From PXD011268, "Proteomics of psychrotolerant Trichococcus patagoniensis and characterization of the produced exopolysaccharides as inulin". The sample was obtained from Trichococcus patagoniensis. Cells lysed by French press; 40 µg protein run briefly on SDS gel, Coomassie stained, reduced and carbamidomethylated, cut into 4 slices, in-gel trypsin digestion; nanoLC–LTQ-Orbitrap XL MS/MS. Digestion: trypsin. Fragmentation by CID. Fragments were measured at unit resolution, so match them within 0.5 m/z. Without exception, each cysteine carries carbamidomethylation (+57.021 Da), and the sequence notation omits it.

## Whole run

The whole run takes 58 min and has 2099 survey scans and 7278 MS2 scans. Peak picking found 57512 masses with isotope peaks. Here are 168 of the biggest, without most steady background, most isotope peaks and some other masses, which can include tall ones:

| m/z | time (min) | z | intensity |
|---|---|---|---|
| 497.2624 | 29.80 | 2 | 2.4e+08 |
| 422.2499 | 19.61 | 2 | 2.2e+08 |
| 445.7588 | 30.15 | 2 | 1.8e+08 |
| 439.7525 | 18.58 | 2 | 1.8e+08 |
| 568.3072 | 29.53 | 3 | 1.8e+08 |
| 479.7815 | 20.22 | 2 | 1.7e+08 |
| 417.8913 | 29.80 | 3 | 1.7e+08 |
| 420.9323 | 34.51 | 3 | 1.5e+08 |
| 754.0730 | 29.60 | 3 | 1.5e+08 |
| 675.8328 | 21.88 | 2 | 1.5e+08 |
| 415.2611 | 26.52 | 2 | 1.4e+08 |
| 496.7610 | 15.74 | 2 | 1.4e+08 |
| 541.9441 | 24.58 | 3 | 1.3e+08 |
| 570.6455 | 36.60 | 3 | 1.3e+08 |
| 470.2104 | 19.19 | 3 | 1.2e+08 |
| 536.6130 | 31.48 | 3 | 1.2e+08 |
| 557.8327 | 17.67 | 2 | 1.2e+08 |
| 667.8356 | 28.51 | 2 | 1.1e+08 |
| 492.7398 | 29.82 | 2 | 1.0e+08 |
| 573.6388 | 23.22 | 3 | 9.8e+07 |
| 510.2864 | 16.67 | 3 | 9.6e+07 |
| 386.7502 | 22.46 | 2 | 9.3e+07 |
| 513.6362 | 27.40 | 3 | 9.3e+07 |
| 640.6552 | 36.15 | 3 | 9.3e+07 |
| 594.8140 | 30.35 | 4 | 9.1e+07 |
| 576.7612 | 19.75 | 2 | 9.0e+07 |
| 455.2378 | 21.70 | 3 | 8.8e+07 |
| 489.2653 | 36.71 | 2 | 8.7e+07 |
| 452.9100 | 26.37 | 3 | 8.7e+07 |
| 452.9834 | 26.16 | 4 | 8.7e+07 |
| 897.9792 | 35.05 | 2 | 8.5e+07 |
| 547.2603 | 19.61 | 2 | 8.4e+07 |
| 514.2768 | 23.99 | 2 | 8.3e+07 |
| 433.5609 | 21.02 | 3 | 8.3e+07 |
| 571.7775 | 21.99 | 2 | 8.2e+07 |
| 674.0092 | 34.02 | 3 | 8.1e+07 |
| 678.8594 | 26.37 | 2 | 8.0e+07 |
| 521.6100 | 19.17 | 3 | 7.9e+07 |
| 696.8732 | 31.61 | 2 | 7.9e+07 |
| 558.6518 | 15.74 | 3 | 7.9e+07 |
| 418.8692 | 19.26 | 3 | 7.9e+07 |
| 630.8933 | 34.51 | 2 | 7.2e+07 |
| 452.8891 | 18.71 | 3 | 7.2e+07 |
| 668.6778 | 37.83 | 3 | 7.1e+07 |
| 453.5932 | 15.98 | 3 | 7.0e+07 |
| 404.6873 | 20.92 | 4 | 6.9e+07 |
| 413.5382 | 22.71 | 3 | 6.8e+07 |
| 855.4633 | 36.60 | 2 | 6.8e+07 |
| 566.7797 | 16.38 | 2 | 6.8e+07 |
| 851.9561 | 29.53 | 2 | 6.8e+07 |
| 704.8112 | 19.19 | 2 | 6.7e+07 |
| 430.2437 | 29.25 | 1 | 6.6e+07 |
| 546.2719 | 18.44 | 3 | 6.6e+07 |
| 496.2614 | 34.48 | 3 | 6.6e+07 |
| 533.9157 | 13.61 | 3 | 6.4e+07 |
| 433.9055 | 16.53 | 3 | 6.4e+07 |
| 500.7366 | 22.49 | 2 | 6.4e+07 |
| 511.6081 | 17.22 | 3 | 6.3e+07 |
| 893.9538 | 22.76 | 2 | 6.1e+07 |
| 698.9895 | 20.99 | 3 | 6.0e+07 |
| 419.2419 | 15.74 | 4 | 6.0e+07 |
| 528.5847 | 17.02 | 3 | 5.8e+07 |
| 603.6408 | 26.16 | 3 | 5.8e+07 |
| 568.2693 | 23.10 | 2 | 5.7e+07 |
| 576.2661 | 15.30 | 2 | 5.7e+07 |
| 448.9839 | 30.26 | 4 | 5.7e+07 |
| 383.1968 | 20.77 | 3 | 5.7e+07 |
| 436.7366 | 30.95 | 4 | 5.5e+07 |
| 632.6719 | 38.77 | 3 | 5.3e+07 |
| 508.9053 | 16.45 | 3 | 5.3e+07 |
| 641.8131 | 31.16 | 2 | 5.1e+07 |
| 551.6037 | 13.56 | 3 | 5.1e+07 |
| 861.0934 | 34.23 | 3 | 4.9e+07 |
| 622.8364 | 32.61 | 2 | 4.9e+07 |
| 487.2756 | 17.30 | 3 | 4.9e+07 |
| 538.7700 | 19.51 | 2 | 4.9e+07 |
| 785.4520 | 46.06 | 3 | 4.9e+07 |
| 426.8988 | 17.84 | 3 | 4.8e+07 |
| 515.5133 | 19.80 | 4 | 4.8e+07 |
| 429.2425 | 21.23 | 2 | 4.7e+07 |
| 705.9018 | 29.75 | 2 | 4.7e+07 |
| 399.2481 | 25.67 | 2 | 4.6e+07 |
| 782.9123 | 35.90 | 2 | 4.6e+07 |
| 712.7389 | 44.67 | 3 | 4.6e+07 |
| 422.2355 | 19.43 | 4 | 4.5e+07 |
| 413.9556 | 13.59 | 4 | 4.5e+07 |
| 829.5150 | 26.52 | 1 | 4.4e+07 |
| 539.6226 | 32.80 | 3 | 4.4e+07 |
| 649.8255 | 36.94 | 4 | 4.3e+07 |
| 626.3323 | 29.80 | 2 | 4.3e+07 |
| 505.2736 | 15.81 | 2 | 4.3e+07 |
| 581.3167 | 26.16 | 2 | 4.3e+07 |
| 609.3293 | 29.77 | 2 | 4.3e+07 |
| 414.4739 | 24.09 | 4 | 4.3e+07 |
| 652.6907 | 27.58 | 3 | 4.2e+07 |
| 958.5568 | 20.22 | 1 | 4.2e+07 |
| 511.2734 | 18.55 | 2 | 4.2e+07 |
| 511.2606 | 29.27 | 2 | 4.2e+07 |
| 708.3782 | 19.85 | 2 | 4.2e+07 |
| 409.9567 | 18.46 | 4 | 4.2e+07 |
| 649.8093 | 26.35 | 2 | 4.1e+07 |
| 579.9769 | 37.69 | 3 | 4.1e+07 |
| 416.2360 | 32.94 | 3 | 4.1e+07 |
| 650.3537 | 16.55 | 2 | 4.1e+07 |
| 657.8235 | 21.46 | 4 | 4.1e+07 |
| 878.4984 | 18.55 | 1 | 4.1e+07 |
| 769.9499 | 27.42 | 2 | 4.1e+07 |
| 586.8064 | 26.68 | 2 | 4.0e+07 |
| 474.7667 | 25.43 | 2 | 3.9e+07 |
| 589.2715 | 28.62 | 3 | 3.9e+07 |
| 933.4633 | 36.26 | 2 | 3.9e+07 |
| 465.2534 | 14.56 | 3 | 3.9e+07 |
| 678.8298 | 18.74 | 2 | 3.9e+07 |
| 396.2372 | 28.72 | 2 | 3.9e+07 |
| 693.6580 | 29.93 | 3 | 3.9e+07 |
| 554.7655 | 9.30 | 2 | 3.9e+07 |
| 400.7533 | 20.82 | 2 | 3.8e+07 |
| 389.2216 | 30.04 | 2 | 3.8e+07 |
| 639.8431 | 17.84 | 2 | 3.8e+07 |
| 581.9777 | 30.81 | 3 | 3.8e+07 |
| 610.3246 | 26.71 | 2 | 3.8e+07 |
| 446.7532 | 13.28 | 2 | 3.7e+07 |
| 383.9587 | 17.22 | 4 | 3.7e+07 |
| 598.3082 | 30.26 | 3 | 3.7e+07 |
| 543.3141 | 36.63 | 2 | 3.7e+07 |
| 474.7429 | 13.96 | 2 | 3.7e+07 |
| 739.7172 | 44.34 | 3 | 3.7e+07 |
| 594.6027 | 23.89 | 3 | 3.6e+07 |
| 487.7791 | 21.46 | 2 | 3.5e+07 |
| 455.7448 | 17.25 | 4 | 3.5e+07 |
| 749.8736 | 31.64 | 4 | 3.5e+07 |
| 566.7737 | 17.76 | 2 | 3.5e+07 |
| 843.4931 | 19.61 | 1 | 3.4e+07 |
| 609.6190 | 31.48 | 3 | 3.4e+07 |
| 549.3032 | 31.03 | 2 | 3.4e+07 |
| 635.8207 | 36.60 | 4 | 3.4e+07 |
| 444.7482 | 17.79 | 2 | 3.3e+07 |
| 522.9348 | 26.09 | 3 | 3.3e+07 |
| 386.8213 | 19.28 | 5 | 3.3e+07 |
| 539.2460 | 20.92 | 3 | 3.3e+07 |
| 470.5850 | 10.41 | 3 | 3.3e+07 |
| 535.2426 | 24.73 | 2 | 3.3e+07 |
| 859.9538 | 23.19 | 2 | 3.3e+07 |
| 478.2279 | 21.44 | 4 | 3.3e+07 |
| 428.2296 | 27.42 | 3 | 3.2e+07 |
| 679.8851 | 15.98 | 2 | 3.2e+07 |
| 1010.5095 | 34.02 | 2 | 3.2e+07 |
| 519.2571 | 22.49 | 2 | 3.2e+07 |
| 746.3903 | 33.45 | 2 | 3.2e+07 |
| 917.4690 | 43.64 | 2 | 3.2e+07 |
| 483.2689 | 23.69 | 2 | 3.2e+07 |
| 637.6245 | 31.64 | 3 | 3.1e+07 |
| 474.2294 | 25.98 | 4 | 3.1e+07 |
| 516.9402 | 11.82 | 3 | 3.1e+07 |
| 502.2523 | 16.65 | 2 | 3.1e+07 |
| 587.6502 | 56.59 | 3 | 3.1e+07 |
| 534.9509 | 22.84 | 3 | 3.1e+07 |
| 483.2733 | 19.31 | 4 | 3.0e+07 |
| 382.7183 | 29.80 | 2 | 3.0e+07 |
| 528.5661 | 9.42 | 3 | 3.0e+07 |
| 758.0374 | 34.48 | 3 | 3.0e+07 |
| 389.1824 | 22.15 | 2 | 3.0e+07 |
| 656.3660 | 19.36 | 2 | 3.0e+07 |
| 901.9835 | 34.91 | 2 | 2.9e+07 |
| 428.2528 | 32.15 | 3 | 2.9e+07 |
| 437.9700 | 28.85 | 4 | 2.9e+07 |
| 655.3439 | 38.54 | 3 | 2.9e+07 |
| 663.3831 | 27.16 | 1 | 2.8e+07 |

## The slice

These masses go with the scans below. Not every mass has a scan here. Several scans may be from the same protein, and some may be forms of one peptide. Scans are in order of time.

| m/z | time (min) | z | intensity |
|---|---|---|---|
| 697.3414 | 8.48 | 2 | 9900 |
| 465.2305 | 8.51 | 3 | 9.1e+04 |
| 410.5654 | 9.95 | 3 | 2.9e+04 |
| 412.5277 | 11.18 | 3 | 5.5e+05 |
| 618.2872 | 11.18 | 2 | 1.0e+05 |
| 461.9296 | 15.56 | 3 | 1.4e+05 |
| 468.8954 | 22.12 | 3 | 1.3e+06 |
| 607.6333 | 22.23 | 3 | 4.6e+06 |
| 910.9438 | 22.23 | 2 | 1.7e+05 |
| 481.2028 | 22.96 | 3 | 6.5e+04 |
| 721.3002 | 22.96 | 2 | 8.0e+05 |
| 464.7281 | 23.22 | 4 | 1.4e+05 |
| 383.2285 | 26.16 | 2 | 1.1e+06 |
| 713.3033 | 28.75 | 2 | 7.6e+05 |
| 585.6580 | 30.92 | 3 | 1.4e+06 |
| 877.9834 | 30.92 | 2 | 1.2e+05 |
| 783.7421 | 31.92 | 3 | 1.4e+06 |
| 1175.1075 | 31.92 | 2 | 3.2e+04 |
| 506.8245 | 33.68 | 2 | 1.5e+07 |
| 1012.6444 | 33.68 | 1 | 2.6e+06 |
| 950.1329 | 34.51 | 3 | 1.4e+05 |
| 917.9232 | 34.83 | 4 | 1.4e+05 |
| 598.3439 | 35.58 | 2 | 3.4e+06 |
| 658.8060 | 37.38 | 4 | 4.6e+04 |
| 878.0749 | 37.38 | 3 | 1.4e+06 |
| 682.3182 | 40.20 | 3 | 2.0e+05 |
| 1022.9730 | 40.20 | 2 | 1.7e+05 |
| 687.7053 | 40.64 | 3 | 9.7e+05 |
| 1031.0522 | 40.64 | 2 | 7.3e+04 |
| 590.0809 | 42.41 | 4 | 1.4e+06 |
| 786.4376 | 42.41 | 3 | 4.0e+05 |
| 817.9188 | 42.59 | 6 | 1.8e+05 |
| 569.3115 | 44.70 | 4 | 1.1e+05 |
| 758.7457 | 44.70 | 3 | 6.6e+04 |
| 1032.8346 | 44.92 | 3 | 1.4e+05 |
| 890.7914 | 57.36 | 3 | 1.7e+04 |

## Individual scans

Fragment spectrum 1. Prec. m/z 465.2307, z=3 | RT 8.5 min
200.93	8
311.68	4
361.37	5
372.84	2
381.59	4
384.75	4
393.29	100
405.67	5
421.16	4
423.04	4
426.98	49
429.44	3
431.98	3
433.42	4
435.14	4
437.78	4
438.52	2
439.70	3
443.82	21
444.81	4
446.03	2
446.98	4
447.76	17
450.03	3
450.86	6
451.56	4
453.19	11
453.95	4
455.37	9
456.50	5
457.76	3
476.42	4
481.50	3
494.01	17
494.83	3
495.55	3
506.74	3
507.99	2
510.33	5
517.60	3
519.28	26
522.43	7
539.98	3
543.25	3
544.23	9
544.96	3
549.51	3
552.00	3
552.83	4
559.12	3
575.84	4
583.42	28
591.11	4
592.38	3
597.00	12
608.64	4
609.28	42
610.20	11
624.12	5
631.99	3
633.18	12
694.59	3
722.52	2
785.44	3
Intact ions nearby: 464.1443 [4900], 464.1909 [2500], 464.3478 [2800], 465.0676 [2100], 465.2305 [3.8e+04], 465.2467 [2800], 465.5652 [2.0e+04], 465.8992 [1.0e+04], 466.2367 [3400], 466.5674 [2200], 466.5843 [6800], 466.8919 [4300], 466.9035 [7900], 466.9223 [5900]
Identified fragments:
423.04 → y3 +M(+15.99)EK
393.29 → y6²⁺ +YKA
519.28 → y8²⁺ +HD
583.42 → y9²⁺ +K
426.98 → y10³⁺ +L
609.28 → b5
200.93 → a2
494.01 → y4 or b4
610.20 → b5+i
Best match: DLKHDYKAM(+15.99)EK, secure, 99%
From: ATP-dependent Clp protease ATP-binding subunit ClpC (C8U37_12244, A0A2T5IC84)

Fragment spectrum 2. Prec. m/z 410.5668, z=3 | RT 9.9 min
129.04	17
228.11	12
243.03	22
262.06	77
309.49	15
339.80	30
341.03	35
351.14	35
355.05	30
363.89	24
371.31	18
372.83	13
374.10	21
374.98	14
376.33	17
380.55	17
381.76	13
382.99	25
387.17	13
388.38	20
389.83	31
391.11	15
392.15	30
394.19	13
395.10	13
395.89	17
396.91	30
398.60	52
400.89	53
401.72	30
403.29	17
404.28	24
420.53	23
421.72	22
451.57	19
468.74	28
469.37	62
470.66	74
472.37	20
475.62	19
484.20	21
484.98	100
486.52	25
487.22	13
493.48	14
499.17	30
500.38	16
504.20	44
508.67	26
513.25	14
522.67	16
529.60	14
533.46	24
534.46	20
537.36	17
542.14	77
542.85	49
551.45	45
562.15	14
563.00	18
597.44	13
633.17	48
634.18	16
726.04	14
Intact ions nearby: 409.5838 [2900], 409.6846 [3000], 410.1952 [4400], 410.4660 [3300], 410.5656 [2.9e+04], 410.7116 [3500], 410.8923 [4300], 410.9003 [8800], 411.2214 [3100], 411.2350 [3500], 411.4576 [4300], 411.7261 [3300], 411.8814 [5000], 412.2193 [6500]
Identified fragments:
262.06 → y2 +DK
391.11 → y3 +E
504.20 → y4 +I
633.17 → y5 +E
537.36 → y9²⁺
228.11 → b2 +RA
341.03 → b3 +I
469.37 → b4 +Q
597.44 → b5 +K
363.89 → b6²⁺ +E
420.53 → b7²⁺ +I
484.98 → b8²⁺ +E
542.14 → b9²⁺ +D
374.10 → y3-NH3
487.22 → y4-NH3
129.04 → a1 or y1-H2O
634.18 → y5+i
Best match: RAIQKEIEDK, secure, 99%
From: ATP-dependent Clp protease ATP-binding subunit ClpC (C8U37_12244, A0A2T5IC84)

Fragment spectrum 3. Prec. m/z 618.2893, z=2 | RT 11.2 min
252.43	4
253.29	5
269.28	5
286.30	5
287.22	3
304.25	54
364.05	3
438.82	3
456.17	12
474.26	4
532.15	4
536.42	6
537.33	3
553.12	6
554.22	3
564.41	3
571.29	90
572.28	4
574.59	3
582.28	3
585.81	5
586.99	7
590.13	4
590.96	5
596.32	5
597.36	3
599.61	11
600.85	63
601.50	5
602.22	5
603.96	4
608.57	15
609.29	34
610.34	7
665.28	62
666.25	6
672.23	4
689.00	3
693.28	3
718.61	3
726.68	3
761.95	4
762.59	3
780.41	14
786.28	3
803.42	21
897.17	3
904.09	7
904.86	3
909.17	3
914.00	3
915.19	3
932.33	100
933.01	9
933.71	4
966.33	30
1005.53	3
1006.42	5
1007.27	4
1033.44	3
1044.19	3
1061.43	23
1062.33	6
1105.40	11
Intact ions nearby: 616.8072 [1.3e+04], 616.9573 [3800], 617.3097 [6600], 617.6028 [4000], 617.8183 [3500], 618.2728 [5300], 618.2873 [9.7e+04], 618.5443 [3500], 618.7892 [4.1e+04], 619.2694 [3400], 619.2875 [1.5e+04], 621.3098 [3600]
Identified fragments:
304.25 → y2 +ER
564.41 → y4 +ME
665.28 → y5 +T
780.41 → y6 +D
966.33 → y8 +GE
456.17 → b4
571.29 → b5 +D
672.23 → b6 +T
803.42 → b7 +M
932.33 → b8 +E
1061.43 → b9 +E
1105.40 → y9-NH3
253.29 → b2-NH3
786.28 → b7-NH3
609.29 → precursor-H2O²⁺
572.28 → b5+i
666.25 → y5+i
1062.33 → b9+i
Best match: LRGEDTMEER, secure, 99%
From: Small ribosomal subunit protein uS7 (rpsG, A0A2T5IPA7)

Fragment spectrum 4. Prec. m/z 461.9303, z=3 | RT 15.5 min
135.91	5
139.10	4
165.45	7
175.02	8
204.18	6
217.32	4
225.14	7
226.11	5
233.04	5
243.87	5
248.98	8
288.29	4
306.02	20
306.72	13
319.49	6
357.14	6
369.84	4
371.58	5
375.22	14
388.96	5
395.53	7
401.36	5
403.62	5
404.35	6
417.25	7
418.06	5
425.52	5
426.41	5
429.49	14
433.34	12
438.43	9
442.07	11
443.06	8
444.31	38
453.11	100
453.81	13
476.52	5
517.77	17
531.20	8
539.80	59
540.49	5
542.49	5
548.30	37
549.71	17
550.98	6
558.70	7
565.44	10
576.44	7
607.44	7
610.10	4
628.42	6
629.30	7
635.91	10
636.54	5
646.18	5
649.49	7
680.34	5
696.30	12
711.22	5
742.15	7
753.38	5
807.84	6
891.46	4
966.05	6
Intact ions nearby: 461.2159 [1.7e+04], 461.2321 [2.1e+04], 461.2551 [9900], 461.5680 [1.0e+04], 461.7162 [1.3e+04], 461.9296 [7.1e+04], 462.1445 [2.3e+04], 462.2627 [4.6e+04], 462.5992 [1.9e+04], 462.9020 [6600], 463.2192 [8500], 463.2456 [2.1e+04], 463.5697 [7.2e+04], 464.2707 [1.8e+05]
Identified fragments:
175.02 → y1 +R
306.02 → y2 +M
646.18 → y5 +KPD
607.44 → y10²⁺
635.91 → y11²⁺ +G
369.84 → b7²⁺
539.80 → b10²⁺ +KPD
Best match: LGIKQPTKPDMR, probable, 95%
From: ATP-dependent Clp protease ATP-binding subunit ClpC (C8U37_12244, A0A2T5IC84)

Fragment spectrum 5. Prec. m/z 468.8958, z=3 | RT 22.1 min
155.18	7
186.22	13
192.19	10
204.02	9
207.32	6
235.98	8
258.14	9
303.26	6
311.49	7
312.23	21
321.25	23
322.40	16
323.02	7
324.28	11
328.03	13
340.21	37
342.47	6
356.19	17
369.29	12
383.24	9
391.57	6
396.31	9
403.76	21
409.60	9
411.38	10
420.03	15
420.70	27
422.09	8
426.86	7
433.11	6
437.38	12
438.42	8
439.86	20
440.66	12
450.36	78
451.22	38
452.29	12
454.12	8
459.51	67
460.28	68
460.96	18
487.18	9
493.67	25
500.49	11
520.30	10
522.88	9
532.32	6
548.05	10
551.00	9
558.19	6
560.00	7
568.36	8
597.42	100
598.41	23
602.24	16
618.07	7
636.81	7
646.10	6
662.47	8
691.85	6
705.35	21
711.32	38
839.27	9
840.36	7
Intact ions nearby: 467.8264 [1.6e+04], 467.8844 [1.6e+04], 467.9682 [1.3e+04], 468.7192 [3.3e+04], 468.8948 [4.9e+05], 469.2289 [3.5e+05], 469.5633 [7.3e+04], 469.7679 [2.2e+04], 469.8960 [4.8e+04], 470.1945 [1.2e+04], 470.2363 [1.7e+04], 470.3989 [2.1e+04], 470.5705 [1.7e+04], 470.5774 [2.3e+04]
Identified fragments: -
Best match: not identified

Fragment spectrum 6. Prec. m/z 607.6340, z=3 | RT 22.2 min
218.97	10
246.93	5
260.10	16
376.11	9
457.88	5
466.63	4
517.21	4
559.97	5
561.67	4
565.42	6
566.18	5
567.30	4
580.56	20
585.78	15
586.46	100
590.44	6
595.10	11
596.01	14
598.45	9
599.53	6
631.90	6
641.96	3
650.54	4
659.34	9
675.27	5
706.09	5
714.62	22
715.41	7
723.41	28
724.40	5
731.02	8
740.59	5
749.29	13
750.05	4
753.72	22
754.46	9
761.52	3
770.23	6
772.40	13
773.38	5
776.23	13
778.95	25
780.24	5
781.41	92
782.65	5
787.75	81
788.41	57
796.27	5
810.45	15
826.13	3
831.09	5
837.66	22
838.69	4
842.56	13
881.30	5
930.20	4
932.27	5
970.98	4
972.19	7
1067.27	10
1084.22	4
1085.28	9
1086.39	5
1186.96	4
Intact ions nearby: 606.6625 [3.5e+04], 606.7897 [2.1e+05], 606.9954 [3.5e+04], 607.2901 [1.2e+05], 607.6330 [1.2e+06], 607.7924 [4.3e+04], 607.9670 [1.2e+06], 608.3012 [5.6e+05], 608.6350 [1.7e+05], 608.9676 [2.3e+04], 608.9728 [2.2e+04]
Identified fragments:
260.10 → y2 +LK
675.27 → y5 +HYD
776.23 → y6 +T
559.97 → y9²⁺ +QTI
595.10 → y10²⁺ +A
659.34 → y11²⁺ +Q
723.41 → y12²⁺ +Q
787.75 → y13²⁺ +E
246.93 → b2 +M(+15.99)V
376.11 → b3 +E
932.27 → b8
466.63 → b8²⁺
781.41 → b13²⁺
586.46 → y10-H2O²⁺
778.95 → y13-H2O²⁺
772.40 → b13-H2O²⁺
218.97 → a2
837.66 → y14²⁺ or b14²⁺
Best match: M(+15.99)VEQQAQTITHYDLK, secure, 99%
From: ATP-dependent Clp protease ATP-binding subunit ClpC (C8U37_12244, A0A2T5IC84)

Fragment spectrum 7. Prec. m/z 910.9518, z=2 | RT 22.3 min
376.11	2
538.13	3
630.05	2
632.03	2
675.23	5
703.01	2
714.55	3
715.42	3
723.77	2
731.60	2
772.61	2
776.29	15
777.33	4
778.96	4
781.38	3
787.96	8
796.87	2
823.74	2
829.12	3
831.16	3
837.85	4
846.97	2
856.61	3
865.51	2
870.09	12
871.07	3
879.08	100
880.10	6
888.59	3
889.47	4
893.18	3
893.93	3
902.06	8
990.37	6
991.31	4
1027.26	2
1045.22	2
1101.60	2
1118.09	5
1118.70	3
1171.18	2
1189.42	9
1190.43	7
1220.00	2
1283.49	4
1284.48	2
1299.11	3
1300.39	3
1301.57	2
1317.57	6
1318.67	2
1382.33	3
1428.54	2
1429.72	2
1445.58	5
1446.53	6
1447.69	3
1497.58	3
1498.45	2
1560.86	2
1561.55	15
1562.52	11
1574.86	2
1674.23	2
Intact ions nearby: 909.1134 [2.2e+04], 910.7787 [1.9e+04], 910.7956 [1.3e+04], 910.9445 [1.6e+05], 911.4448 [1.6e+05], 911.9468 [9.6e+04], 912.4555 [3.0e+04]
The same neutral mass as scan 6, in a different charge state and at about the same time. Shared peaks include that scan's b3, y6 and y13²⁺.
Identified fragments:
538.13 → y4
776.29 → y6 +TH
889.47 → y7 +I
990.37 → y8 +T
1189.42 → y10 +AQ
1317.57 → y11 +Q
1445.58 → y12 +Q
787.96 → y13²⁺ +E
376.11 → b3 +M(+15.99)VE
632.03 → b5 +QQ
831.16 → b7 +AQ
1283.49 → b11
1446.53 → b12 +Y
1561.55 → b13 +D
777.33 → y6+i
991.31 → y8+i
1190.43 → y10+i
1284.48 → b11+i
1318.67 → y11+i
1447.69 → b12+i
1562.52 → b13+i
Best match: M(+15.99)VEQQAQTITHYDLK, secure, 99%
From: ATP-dependent Clp protease ATP-binding subunit ClpC (C8U37_12244, A0A2T5IC84)

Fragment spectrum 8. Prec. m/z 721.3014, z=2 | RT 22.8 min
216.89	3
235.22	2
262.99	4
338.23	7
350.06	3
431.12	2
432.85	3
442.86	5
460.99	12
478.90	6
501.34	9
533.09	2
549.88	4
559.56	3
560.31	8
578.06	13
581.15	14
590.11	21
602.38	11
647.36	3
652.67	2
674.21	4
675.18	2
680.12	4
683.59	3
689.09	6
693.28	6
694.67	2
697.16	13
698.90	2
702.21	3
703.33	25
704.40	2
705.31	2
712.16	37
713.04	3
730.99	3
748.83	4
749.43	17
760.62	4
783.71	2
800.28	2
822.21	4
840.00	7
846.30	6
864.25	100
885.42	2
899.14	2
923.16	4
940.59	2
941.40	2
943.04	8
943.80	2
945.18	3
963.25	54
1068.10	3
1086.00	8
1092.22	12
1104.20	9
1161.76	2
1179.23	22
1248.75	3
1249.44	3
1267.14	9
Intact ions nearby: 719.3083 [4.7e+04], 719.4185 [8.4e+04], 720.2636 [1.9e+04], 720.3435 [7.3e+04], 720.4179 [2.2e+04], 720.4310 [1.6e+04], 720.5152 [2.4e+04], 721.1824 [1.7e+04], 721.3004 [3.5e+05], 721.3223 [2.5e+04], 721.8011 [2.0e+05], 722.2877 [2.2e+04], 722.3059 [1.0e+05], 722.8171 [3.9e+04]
Identified fragments:
501.34 → y3 +YYR
602.38 → y4 +T
749.43 → y5 +M(+15.99)
864.25 → y6 +D
963.25 → y7 +V
1092.22 → y8 +E
1179.23 → y9 +S
590.11 → y9²⁺
262.99 → b2 +FD
350.06 → b3 +S
478.90 → b4 +E
578.06 → b5 +V
693.28 → b6 +D
840.00 → b7 +M(+15.99)
1104.20 → b9 +TY
1267.14 → b10 +Y
846.30 → y6-H2O
945.18 → y7-H2O
581.15 → y9-H2O²⁺
460.99 → b4-H2O
822.21 → b7-H2O
923.16 → b8-H2O
1249.44 → b10-H2O
712.16 → precursor-H2O²⁺
Best match: FDSEVDM(+15.99)TYYR, secure, 99%
From: Aconitate hydratase (C8U37_101223, A0A2T5IRD3)

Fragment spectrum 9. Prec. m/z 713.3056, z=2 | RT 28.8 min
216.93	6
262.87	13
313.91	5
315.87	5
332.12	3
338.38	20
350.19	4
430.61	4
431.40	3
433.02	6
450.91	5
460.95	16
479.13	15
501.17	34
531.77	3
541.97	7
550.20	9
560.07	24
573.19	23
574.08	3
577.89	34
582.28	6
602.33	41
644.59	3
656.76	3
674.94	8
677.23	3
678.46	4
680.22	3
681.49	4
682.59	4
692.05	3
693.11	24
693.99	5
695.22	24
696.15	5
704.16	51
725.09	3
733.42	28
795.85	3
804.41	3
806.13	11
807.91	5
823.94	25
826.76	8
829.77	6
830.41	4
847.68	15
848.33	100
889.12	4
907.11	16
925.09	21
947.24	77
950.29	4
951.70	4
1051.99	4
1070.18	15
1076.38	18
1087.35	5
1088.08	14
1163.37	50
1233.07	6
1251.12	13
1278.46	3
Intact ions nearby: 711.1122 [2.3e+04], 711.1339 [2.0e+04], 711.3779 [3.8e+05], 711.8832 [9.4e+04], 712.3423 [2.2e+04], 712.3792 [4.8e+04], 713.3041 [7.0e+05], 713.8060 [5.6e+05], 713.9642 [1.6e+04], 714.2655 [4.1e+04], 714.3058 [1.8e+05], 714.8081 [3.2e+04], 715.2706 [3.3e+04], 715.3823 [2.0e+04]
Against scan 8, the neutral mass is about 15.99 Da lighter. Shared peaks include that scan's b2, b3, b4, b5, b6, y3 and y4. Moved by the same mass: that scan's b7 to 823.94, b9 to 1088.08, b10 to 1251.12, y5 to 733.42, y6 to 848.33.
Identified fragments:
501.17 → y3 +YYR
602.33 → y4 +T
733.42 → y5 +M
848.33 → y6 +D
947.24 → y7 +V
1076.38 → y8 +E
1163.37 → y9 +S
582.28 → y9²⁺
1278.46 → y10 +D
262.87 → b2 +FD
350.19 → b3 +S
479.13 → b4 +E
577.89 → b5 +V
693.11 → b6 +D
823.94 → b7 +M
925.09 → b8 +T
1088.08 → b9 +Y
1251.12 → b10 +Y
573.19 → y9-H2O²⁺
332.12 → b3-H2O
460.95 → b4-H2O
560.07 → b5-H2O
674.94 → b6-H2O
806.13 → b7-H2O
907.11 → b8-H2O
1070.18 → b9-H2O
450.91 → a4
550.20 → a5
704.16 → precursor-H2O²⁺
693.99 → b6+i
Best match: FDSEVDMTYYR, secure, 99%
From: Aconitate hydratase (C8U37_101223, A0A2T5IRD3)

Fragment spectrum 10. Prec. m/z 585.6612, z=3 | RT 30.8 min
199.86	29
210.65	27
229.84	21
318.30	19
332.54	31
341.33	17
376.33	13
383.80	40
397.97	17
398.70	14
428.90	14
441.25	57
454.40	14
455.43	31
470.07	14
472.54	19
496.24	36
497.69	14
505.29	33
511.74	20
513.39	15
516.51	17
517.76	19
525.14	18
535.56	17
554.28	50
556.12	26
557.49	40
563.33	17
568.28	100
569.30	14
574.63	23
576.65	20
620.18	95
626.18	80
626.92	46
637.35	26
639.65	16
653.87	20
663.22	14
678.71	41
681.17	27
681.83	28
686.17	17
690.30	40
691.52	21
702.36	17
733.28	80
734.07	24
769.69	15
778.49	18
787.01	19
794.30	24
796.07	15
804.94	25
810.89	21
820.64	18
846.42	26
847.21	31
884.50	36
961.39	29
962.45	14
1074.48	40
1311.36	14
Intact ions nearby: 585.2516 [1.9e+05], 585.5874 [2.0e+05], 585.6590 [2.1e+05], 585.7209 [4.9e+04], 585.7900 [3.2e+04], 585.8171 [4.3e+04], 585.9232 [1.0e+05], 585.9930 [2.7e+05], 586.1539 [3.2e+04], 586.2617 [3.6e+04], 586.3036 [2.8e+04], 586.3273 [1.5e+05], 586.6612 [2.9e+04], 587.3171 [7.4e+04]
Identified fragments:
505.29 → y5
620.18 → y6 +D
733.28 → y7 +I
846.42 → y8 +L
961.39 → y9 +D
1074.48 → y10 +I
637.35 → y12²⁺ +KA
496.24 → y14³⁺ +PD
341.33 → b6²⁺
794.30 → b7 +I
455.43 → b8²⁺ +D
511.74 → b9²⁺ +L
568.28 → b10²⁺ +I
626.18 → b11²⁺ +D
690.30 → b12²⁺ +E
769.69 → b14²⁺ +SA
513.39 → b14³⁺
804.94 → b15²⁺ +A
663.22 → b6-H2O
796.07 → b15-H2O²⁺
681.83 → b12-NH3²⁺ or b12-H2O²⁺
962.45 → y9+i
Best match: RLPDKAIDLIDESAAK, secure, 99%
From: ATP-dependent Clp protease ATP-binding subunit ClpC (C8U37_12244, A0A2T5IC84)

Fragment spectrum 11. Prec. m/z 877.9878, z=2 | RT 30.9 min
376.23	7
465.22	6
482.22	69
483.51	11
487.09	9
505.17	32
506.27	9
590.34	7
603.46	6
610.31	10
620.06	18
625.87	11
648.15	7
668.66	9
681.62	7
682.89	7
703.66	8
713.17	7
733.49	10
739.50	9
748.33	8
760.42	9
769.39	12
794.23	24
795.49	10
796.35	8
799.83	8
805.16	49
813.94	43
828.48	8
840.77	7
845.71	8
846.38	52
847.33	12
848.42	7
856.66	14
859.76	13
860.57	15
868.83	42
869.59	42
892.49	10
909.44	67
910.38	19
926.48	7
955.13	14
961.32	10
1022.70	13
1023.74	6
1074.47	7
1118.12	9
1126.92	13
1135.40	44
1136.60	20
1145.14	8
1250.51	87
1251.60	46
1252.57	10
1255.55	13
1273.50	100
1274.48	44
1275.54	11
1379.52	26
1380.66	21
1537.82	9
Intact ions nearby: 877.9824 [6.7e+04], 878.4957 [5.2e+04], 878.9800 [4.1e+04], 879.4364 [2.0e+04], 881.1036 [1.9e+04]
Same neutral mass as scan 10, at another charge and at about the same time. The peaks in common include that scan's b7, b11²⁺, b14²⁺, y5, y6, y8, y9 and y10.
Identified fragments:
376.23 → y4
505.17 → y5 +E
620.06 → y6 +D
846.38 → y8 +LI
961.32 → y9 +D
1074.47 → y10 +I
1273.50 → y12 +KA
799.83 → y15²⁺ +LPD
482.22 → b4
610.31 → b5 +K
794.23 → b7 +AI
909.44 → b8 +D
1135.40 → b10 +LI
1250.51 → b11 +D
625.87 → b11²⁺
1379.52 → b12 +E
1537.82 → b14 +SA
769.39 → b14²⁺
487.09 → y5-H2O
1255.55 → y12-H2O
465.22 → b4-NH3
868.83 → precursor-H2O²⁺
506.27 → y5+i
847.33 → y8+i
910.38 → b8+i
1136.60 → b10+i
1251.60 → b11+i
1274.48 → y12+i
1380.66 → b12+i
Best match: RLPDKAIDLIDESAAK, secure, 99%
From: ATP-dependent Clp protease ATP-binding subunit ClpC (C8U37_12244, A0A2T5IC84)

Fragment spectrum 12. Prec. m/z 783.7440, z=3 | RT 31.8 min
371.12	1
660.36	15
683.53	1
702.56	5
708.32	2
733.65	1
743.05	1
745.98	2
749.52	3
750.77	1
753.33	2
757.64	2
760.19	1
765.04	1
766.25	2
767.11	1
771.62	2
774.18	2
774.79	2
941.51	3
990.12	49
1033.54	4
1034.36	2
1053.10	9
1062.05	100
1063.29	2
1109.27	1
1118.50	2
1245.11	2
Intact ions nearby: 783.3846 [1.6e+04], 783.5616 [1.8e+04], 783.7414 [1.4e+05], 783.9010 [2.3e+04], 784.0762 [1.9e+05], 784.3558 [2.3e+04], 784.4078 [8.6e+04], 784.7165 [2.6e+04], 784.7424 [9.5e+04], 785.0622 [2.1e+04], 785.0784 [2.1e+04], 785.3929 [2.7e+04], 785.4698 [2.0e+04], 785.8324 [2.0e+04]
Identified fragments:
990.12 → y18²⁺
660.36 → y18³⁺
1033.54 → y19²⁺ +S
1062.05 → y20²⁺ +G
1118.50 → y21²⁺ +I
1053.10 → y20-H2O²⁺
Best match: LIGSPPGYVGYDEGGQLTEKIR, probable, 90%
From: ATP-dependent Clp protease ATP-binding subunit ClpC (C8U37_12244, A0A2T5IC84)

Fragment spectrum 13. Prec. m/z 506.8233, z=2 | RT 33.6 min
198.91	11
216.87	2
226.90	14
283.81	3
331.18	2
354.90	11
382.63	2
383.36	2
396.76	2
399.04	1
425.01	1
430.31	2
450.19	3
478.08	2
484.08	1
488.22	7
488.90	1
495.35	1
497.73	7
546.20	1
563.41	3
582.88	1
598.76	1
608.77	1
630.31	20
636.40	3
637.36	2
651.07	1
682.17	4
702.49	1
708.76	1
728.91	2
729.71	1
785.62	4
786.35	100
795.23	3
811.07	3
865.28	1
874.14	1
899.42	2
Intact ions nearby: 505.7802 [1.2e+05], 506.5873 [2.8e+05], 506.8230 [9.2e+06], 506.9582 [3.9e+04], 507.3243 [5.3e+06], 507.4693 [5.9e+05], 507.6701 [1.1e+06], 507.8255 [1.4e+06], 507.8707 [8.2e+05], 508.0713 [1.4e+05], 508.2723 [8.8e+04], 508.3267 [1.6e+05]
Identified fragments:
331.18 → y3 +IAK
630.31 → y6 +EAV
786.35 → y8 +GV
450.19 → y9²⁺ +L
226.90 → b2 +LL
383.36 → b4 +GV
682.17 → b7 +EAV
795.23 → b8 +I
198.91 → a2
354.90 → a4
497.73 → precursor-H2O²⁺
Best match: LLGVEAVIAK, secure, 99%
From: Aconitate hydratase (C8U37_101223, A0A2T5IRD3)

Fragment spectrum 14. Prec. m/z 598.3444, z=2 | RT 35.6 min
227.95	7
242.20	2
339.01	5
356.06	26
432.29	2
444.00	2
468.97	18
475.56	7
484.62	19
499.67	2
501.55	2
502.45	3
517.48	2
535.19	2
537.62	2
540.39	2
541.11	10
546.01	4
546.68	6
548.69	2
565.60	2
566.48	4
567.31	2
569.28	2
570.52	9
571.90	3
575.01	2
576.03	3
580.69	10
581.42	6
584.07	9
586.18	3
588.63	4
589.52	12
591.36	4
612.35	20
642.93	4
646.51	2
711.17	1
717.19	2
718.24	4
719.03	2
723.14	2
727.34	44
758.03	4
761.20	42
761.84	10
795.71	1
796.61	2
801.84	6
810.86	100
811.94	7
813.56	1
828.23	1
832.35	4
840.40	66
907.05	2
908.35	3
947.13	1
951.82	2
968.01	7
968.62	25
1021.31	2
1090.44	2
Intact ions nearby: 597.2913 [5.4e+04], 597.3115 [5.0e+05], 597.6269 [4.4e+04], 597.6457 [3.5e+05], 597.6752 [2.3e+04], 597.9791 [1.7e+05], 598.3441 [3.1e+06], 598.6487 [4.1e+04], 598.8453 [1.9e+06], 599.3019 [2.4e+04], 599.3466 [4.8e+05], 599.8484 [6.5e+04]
Identified fragments:
612.35 → y5
727.34 → y6 +D
840.40 → y7 +I
968.62 → y8 +Q
484.62 → y8²⁺
541.11 → y9²⁺ +L
227.95 → b2 +NL
356.06 → b3 +Q
468.97 → b4 +I
584.07 → b5 +D
908.35 → b8 +PNL
339.01 → b3-NH3
589.52 → precursor-H2O²⁺
Best match: NLQIDPNLLR, secure, 99%
From: ATP-dependent Clp protease ATP-binding subunit ClpC (C8U37_12244, A0A2T5IC84)

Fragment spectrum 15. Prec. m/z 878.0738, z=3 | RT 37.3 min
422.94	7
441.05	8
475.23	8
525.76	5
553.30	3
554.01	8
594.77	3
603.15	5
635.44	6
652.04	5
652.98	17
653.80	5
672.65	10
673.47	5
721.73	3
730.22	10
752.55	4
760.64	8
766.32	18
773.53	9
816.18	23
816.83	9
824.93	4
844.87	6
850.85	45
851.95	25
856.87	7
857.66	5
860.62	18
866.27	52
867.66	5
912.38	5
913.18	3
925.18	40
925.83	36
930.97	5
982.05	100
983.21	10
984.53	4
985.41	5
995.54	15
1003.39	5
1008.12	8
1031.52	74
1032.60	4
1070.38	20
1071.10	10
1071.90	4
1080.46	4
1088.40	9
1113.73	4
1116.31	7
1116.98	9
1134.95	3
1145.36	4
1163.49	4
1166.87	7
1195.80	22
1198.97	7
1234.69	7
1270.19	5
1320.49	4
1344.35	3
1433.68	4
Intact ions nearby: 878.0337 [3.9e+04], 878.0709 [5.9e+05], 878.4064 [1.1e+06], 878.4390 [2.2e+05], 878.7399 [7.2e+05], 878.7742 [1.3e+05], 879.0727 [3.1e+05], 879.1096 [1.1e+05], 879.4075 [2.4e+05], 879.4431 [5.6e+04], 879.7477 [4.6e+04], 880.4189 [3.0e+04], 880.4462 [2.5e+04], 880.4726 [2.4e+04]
Identified fragments:
475.23 → y4
672.65 → y12²⁺
730.22 → y13²⁺ +D
816.18 → y15²⁺ +GD
925.18 → y17²⁺ +FA
982.05 → y18²⁺ +I
1031.52 → y19²⁺ +V
1088.40 → y20²⁺ +L
1116.98 → y21²⁺ +G
1195.80 → y23²⁺ +GT
856.87 → b17²⁺
553.30 → b6-H2O
766.32 → b8-NH3
984.53 → b10-NH3
1433.68 → b14-H2O
1070.38 → b21-H2O²⁺
Best match: QNGTGLVIFAGDDYGM(+15.99)GSSRDWAAK, secure, 99%
From: Aconitate hydratase (C8U37_101223, A0A2T5IRD3)

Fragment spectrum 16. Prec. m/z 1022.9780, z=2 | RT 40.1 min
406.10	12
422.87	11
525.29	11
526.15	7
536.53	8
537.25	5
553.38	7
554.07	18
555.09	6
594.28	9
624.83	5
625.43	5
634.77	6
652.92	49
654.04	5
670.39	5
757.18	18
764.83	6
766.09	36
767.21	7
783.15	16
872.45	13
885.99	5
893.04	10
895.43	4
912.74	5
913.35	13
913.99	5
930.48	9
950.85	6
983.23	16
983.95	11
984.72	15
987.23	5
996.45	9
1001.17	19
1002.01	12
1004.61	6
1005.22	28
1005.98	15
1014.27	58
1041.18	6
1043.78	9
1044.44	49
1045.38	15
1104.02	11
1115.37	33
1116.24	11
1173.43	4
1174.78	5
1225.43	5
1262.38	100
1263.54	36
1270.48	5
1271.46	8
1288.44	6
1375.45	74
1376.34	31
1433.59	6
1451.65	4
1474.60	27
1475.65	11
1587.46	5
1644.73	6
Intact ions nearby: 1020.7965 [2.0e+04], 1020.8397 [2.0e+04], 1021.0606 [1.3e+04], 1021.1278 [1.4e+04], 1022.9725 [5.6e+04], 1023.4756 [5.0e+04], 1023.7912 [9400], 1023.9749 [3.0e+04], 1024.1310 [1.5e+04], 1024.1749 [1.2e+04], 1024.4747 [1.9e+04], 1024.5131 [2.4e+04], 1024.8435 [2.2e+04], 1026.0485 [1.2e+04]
Identified fragments:
406.10 → y4
537.25 → y5 +M
594.28 → y6 +G
757.18 → y7 +Y
872.45 → y8 +D
987.23 → y9 +D
1044.44 → y10 +G
1115.37 → y11 +A
1262.38 → y12 +F
1375.45 → y13 +I
1474.60 → y14 +V
1587.46 → y15 +L
1644.73 → y16 +G
670.39 → b7
783.15 → b8 +I
930.48 → b9 +F
1173.43 → b12 +AGD
1288.44 → b13 +D
1451.65 → b14 +Y
893.04 → y18-H2O²⁺
554.07 → b6-NH3
913.35 → b9-NH3
1270.48 → b13-H2O
1271.46 → b13-NH3
1433.59 → b14-H2O
1014.27 → precursor-H2O²⁺
555.09 → b6-NH3+i
1045.38 → y10+i
1116.24 → y11+i
1263.54 → y12+i
1376.34 → y13+i
1475.65 → y14+i
Best match: QNGTGLVIFAGDDYGMGSSR, secure, 99%
From: Aconitate hydratase (C8U37_101223, A0A2T5IRD3)

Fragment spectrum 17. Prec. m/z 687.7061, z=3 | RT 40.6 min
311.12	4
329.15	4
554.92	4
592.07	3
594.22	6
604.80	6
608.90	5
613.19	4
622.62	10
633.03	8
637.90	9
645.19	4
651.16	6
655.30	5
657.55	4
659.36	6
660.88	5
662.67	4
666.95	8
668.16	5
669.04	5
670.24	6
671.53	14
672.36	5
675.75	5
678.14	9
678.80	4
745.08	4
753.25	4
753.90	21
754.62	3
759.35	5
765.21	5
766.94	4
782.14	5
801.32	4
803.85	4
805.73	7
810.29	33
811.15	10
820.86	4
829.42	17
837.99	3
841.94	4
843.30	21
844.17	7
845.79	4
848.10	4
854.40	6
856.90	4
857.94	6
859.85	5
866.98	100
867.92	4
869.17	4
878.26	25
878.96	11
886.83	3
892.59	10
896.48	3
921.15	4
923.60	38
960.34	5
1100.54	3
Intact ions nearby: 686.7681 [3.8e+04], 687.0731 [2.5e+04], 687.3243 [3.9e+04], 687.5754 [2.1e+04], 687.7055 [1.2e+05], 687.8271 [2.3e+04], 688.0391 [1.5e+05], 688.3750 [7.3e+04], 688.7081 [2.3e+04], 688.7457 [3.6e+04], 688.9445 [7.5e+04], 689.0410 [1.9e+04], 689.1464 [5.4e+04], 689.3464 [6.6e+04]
Identified fragments:
637.90 → y12²⁺
753.90 → y14²⁺ +MT
810.29 → y15²⁺ +I
866.98 → y16²⁺ +L
923.60 → y17²⁺ +I
329.15 → b3 +NTI
Best match: NTILIMTSNLGATALRDEK, probable, 90%
From: ATP-dependent Clp protease ATP-binding subunit ClpC (C8U37_12244, A0A2T5IC84)

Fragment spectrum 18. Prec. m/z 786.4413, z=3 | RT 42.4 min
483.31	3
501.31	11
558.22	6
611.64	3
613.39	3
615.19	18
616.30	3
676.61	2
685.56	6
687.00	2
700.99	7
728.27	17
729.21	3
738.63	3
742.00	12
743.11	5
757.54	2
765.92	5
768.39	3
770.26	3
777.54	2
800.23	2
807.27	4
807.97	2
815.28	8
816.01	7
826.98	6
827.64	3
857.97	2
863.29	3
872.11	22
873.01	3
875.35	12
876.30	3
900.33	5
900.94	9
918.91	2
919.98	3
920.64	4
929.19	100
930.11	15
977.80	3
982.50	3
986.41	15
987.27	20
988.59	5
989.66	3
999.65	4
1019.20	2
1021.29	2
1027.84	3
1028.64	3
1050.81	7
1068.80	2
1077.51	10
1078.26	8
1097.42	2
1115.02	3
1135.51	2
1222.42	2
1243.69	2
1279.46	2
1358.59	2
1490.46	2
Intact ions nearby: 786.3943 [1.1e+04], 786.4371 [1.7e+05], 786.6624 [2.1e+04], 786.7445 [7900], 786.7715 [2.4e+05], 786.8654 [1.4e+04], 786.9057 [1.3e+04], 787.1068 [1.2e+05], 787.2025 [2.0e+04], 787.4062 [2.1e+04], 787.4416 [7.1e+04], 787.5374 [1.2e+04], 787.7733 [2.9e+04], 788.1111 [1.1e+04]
Identified fragments:
558.22 → y6
615.19 → y7 +G
728.27 → y8 +L
875.35 → y9 +F
988.59 → y10 +L
929.19 → y18²⁺
986.41 → y19²⁺ +D
501.31 → b5
742.00 → b14²⁺
815.28 → b15²⁺ +F
872.11 → b16²⁺ +L
900.94 → b17²⁺ +G
999.65 → b19²⁺ +PT
1027.84 → b20²⁺ +G
1077.51 → b21²⁺ +V
616.30 → y7+i
729.21 → y8+i
876.30 → y9+i
989.66 → y10+i
Best match: SGLKDPNRPIGSFLFLGPTGVGK, secure, 99%
From: ATP-dependent Clp protease ATP-binding subunit ClpC (C8U37_12244, A0A2T5IC84)

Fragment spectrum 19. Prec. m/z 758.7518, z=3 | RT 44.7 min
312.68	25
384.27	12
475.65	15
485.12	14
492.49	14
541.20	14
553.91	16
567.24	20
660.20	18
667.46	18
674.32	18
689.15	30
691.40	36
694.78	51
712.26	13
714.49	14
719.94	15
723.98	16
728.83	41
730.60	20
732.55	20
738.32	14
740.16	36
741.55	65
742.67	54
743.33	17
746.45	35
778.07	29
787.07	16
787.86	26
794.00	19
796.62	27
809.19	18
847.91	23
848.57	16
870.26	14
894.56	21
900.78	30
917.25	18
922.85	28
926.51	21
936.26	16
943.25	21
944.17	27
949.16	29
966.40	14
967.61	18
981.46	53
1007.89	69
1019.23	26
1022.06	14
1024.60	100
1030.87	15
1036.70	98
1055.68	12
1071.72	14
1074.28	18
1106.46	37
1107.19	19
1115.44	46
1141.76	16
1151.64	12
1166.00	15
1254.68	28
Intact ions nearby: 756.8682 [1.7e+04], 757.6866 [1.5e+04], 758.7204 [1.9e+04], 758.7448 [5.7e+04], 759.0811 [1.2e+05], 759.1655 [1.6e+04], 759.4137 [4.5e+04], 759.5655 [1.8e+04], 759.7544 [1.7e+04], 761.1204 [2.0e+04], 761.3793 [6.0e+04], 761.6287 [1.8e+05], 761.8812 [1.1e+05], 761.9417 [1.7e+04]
Identified fragments:
1106.46 → y10
553.91 → y10²⁺
674.32 → y12²⁺ +KL
796.62 → y14²⁺ +ED
981.46 → y17²⁺ +KEI
922.85 → b16²⁺
1007.89 → b18²⁺ +GL
1055.68 → b9 or b19-H2O²⁺
Best match: AIQKEIEDKLSEEMLSGLIK, probable, 90%
From: ATP-dependent Clp protease ATP-binding subunit ClpC (C8U37_12244, A0A2T5IC84)

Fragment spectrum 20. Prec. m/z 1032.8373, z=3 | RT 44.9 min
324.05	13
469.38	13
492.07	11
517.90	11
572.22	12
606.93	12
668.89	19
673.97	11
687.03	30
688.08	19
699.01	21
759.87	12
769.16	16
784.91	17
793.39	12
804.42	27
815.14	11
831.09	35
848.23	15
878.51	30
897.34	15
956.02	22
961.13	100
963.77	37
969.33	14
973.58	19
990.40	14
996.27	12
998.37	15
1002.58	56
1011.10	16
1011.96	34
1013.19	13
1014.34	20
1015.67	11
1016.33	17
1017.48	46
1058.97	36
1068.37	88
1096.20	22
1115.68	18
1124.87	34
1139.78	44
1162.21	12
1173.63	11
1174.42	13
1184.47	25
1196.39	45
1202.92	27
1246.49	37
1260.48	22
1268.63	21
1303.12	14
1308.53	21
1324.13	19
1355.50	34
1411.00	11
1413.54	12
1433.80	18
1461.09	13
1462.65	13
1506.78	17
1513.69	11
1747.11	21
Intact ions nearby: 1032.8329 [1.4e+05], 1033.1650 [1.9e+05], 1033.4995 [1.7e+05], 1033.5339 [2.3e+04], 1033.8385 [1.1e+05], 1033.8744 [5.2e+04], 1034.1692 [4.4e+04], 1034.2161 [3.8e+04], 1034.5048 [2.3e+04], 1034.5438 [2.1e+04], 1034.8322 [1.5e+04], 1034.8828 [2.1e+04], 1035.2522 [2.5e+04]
Identified fragments:
517.90 → y10²⁺
1506.78 → y15
963.77 → y18²⁺ +QYQ
1068.37 → y20²⁺ +PL
1124.87 → y21²⁺ +L
1174.42 → y22²⁺ +V
1202.92 → y23²⁺ +G
1268.63 → y24²⁺ +M
848.23 → b8
1462.65 → b13
1139.78 → b21²⁺
1196.39 → b22²⁺ +L
1017.48 → y10-NH3
1011.10 → y19-H2O²⁺
Best match: SNLVM(+15.99)MGVLPLQYQTGQDAESLGLDGSEK, favoured, 70%; else SNLVMM(+15.99)GVLPLQYQTGQDAESLGLDGSEK, outside chance, 20%
From: Aconitate hydratase (C8U37_101223, A0A2T5IRD3)

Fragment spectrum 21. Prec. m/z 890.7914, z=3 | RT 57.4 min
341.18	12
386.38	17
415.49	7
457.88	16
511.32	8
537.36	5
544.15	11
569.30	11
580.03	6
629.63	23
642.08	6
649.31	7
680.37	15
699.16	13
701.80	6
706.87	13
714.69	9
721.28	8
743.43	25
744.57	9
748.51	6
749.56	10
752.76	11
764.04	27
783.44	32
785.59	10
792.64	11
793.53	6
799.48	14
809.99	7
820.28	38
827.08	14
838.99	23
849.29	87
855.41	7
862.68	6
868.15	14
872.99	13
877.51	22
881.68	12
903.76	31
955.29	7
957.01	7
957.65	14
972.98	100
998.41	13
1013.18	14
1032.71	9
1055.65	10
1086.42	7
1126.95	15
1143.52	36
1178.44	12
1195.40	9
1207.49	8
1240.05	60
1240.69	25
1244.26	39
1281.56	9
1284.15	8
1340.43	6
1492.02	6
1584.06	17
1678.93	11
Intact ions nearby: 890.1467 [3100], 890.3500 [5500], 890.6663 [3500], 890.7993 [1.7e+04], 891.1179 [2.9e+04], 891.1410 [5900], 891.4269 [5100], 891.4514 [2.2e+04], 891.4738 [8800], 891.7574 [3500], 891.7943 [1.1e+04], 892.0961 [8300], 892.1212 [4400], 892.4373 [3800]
Identified fragments:
1086.42 → y9
1143.52 → y10 +G
1244.26 → y11 +T
1240.69 → b12
849.29 → b16²⁺
955.29 → y8-H2O
706.87 → y12-H2O²⁺
Best match: VTENDVAEVVALWTGIPVNQMEQK, probable, 90%
From: ATP-dependent Clp protease ATP-binding subunit ClpC (C8U37_12244, A0A2T5IC84)

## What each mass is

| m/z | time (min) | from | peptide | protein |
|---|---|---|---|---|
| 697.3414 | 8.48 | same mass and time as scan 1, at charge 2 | DLKHDYKAM(+15.99)EK | ATP-dependent Clp protease ATP-binding subunit ClpC (A0A2T5IC84) |
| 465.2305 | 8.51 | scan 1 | DLKHDYKAM(+15.99)EK | ATP-dependent Clp protease ATP-binding subunit ClpC (A0A2T5IC84) |
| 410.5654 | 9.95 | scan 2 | RAIQKEIEDK | ATP-dependent Clp protease ATP-binding subunit ClpC (A0A2T5IC84) |
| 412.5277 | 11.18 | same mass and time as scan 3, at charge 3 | LRGEDTMEER | rpsG |
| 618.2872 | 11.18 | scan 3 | LRGEDTMEER | rpsG |
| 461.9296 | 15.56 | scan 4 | LGIKQPTKPDMR | ATP-dependent Clp protease ATP-binding subunit ClpC (A0A2T5IC84) |
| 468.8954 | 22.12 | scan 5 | unlabelled | - |
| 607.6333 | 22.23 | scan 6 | M(+15.99)VEQQAQTITHYDLK | ATP-dependent Clp protease ATP-binding subunit ClpC (A0A2T5IC84) |
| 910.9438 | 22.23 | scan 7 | M(+15.99)VEQQAQTITHYDLK | ATP-dependent Clp protease ATP-binding subunit ClpC (A0A2T5IC84) |
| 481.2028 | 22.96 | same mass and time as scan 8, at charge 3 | FDSEVDM(+15.99)TYYR | Aconitate hydratase (A0A2T5IRD3) |
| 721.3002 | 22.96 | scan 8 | FDSEVDM(+15.99)TYYR | Aconitate hydratase (A0A2T5IRD3) |
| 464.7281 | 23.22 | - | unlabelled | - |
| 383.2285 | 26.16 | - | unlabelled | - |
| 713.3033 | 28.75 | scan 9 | FDSEVDMTYYR | Aconitate hydratase (A0A2T5IRD3) |
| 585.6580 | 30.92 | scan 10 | RLPDKAIDLIDESAAK | ATP-dependent Clp protease ATP-binding subunit ClpC (A0A2T5IC84) |
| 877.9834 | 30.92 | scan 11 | RLPDKAIDLIDESAAK | ATP-dependent Clp protease ATP-binding subunit ClpC (A0A2T5IC84) |
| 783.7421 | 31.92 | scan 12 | LIGSPPGYVGYDEGGQLTEKIR | ATP-dependent Clp protease ATP-binding subunit ClpC (A0A2T5IC84) |
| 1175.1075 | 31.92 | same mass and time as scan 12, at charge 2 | LIGSPPGYVGYDEGGQLTEKIR | ATP-dependent Clp protease ATP-binding subunit ClpC (A0A2T5IC84) |
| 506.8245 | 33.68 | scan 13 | LLGVEAVIAK | Aconitate hydratase (A0A2T5IRD3) |
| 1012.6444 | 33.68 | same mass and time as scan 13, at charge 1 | LLGVEAVIAK | Aconitate hydratase (A0A2T5IRD3) |
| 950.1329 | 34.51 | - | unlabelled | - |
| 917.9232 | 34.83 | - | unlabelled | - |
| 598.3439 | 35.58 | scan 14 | NLQIDPNLLR | ATP-dependent Clp protease ATP-binding subunit ClpC (A0A2T5IC84) |
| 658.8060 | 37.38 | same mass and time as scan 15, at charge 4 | QNGTGLVIFAGDDYGM(+15.99)GSSRDWAAK | Aconitate hydratase (A0A2T5IRD3) |
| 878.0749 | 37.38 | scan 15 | QNGTGLVIFAGDDYGM(+15.99)GSSRDWAAK | Aconitate hydratase (A0A2T5IRD3) |
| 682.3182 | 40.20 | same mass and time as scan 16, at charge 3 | QNGTGLVIFAGDDYGMGSSR | Aconitate hydratase (A0A2T5IRD3) |
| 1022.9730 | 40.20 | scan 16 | QNGTGLVIFAGDDYGMGSSR | Aconitate hydratase (A0A2T5IRD3) |
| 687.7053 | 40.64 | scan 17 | NTILIMTSNLGATALRDEK | ATP-dependent Clp protease ATP-binding subunit ClpC (A0A2T5IC84) |
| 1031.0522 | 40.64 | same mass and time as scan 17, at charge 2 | NTILIMTSNLGATALRDEK | ATP-dependent Clp protease ATP-binding subunit ClpC (A0A2T5IC84) |
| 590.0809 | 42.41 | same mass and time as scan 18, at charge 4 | SGLKDPNRPIGSFLFLGPTGVGK | ATP-dependent Clp protease ATP-binding subunit ClpC (A0A2T5IC84) |
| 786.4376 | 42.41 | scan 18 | SGLKDPNRPIGSFLFLGPTGVGK | ATP-dependent Clp protease ATP-binding subunit ClpC (A0A2T5IC84) |
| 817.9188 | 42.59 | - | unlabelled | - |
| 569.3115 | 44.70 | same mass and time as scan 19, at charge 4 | AIQKEIEDKLSEEMLSGLIK | ATP-dependent Clp protease ATP-binding subunit ClpC (A0A2T5IC84) |
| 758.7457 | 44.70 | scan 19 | AIQKEIEDKLSEEMLSGLIK | ATP-dependent Clp protease ATP-binding subunit ClpC (A0A2T5IC84) |
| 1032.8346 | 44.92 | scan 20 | SNLVM(+15.99)MGVLPLQYQTGQDAESLGLDGSEK (site uncertain) | Aconitate hydratase (A0A2T5IRD3) |
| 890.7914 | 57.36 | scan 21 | VTENDVAEVVALWTGIPVNQMEQK | ATP-dependent Clp protease ATP-binding subunit ClpC (A0A2T5IC84) |

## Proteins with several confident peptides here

- Scans 1, 2, 4, 6, 7, 10, 11, 12, 14, 17, 18, 19 and 21: 11 peptides of ATP-dependent Clp protease ATP-binding subunit ClpC (C8U37_12244, A0A2T5IC84). These scans cover residues 128-137, 144-155, 393-408, 463-501, 536-558, 593-614, 658-676, 684-694 and 774-794 of its 828 residues.
- Scans 8, 9, 13, 15, 16 and 20: 5 peptides of Aconitate hydratase (C8U37_101223, A0A2T5IRD3). These scans cover residues 768-792, 796-805, 813-841 and 876-886 of its 903 residues.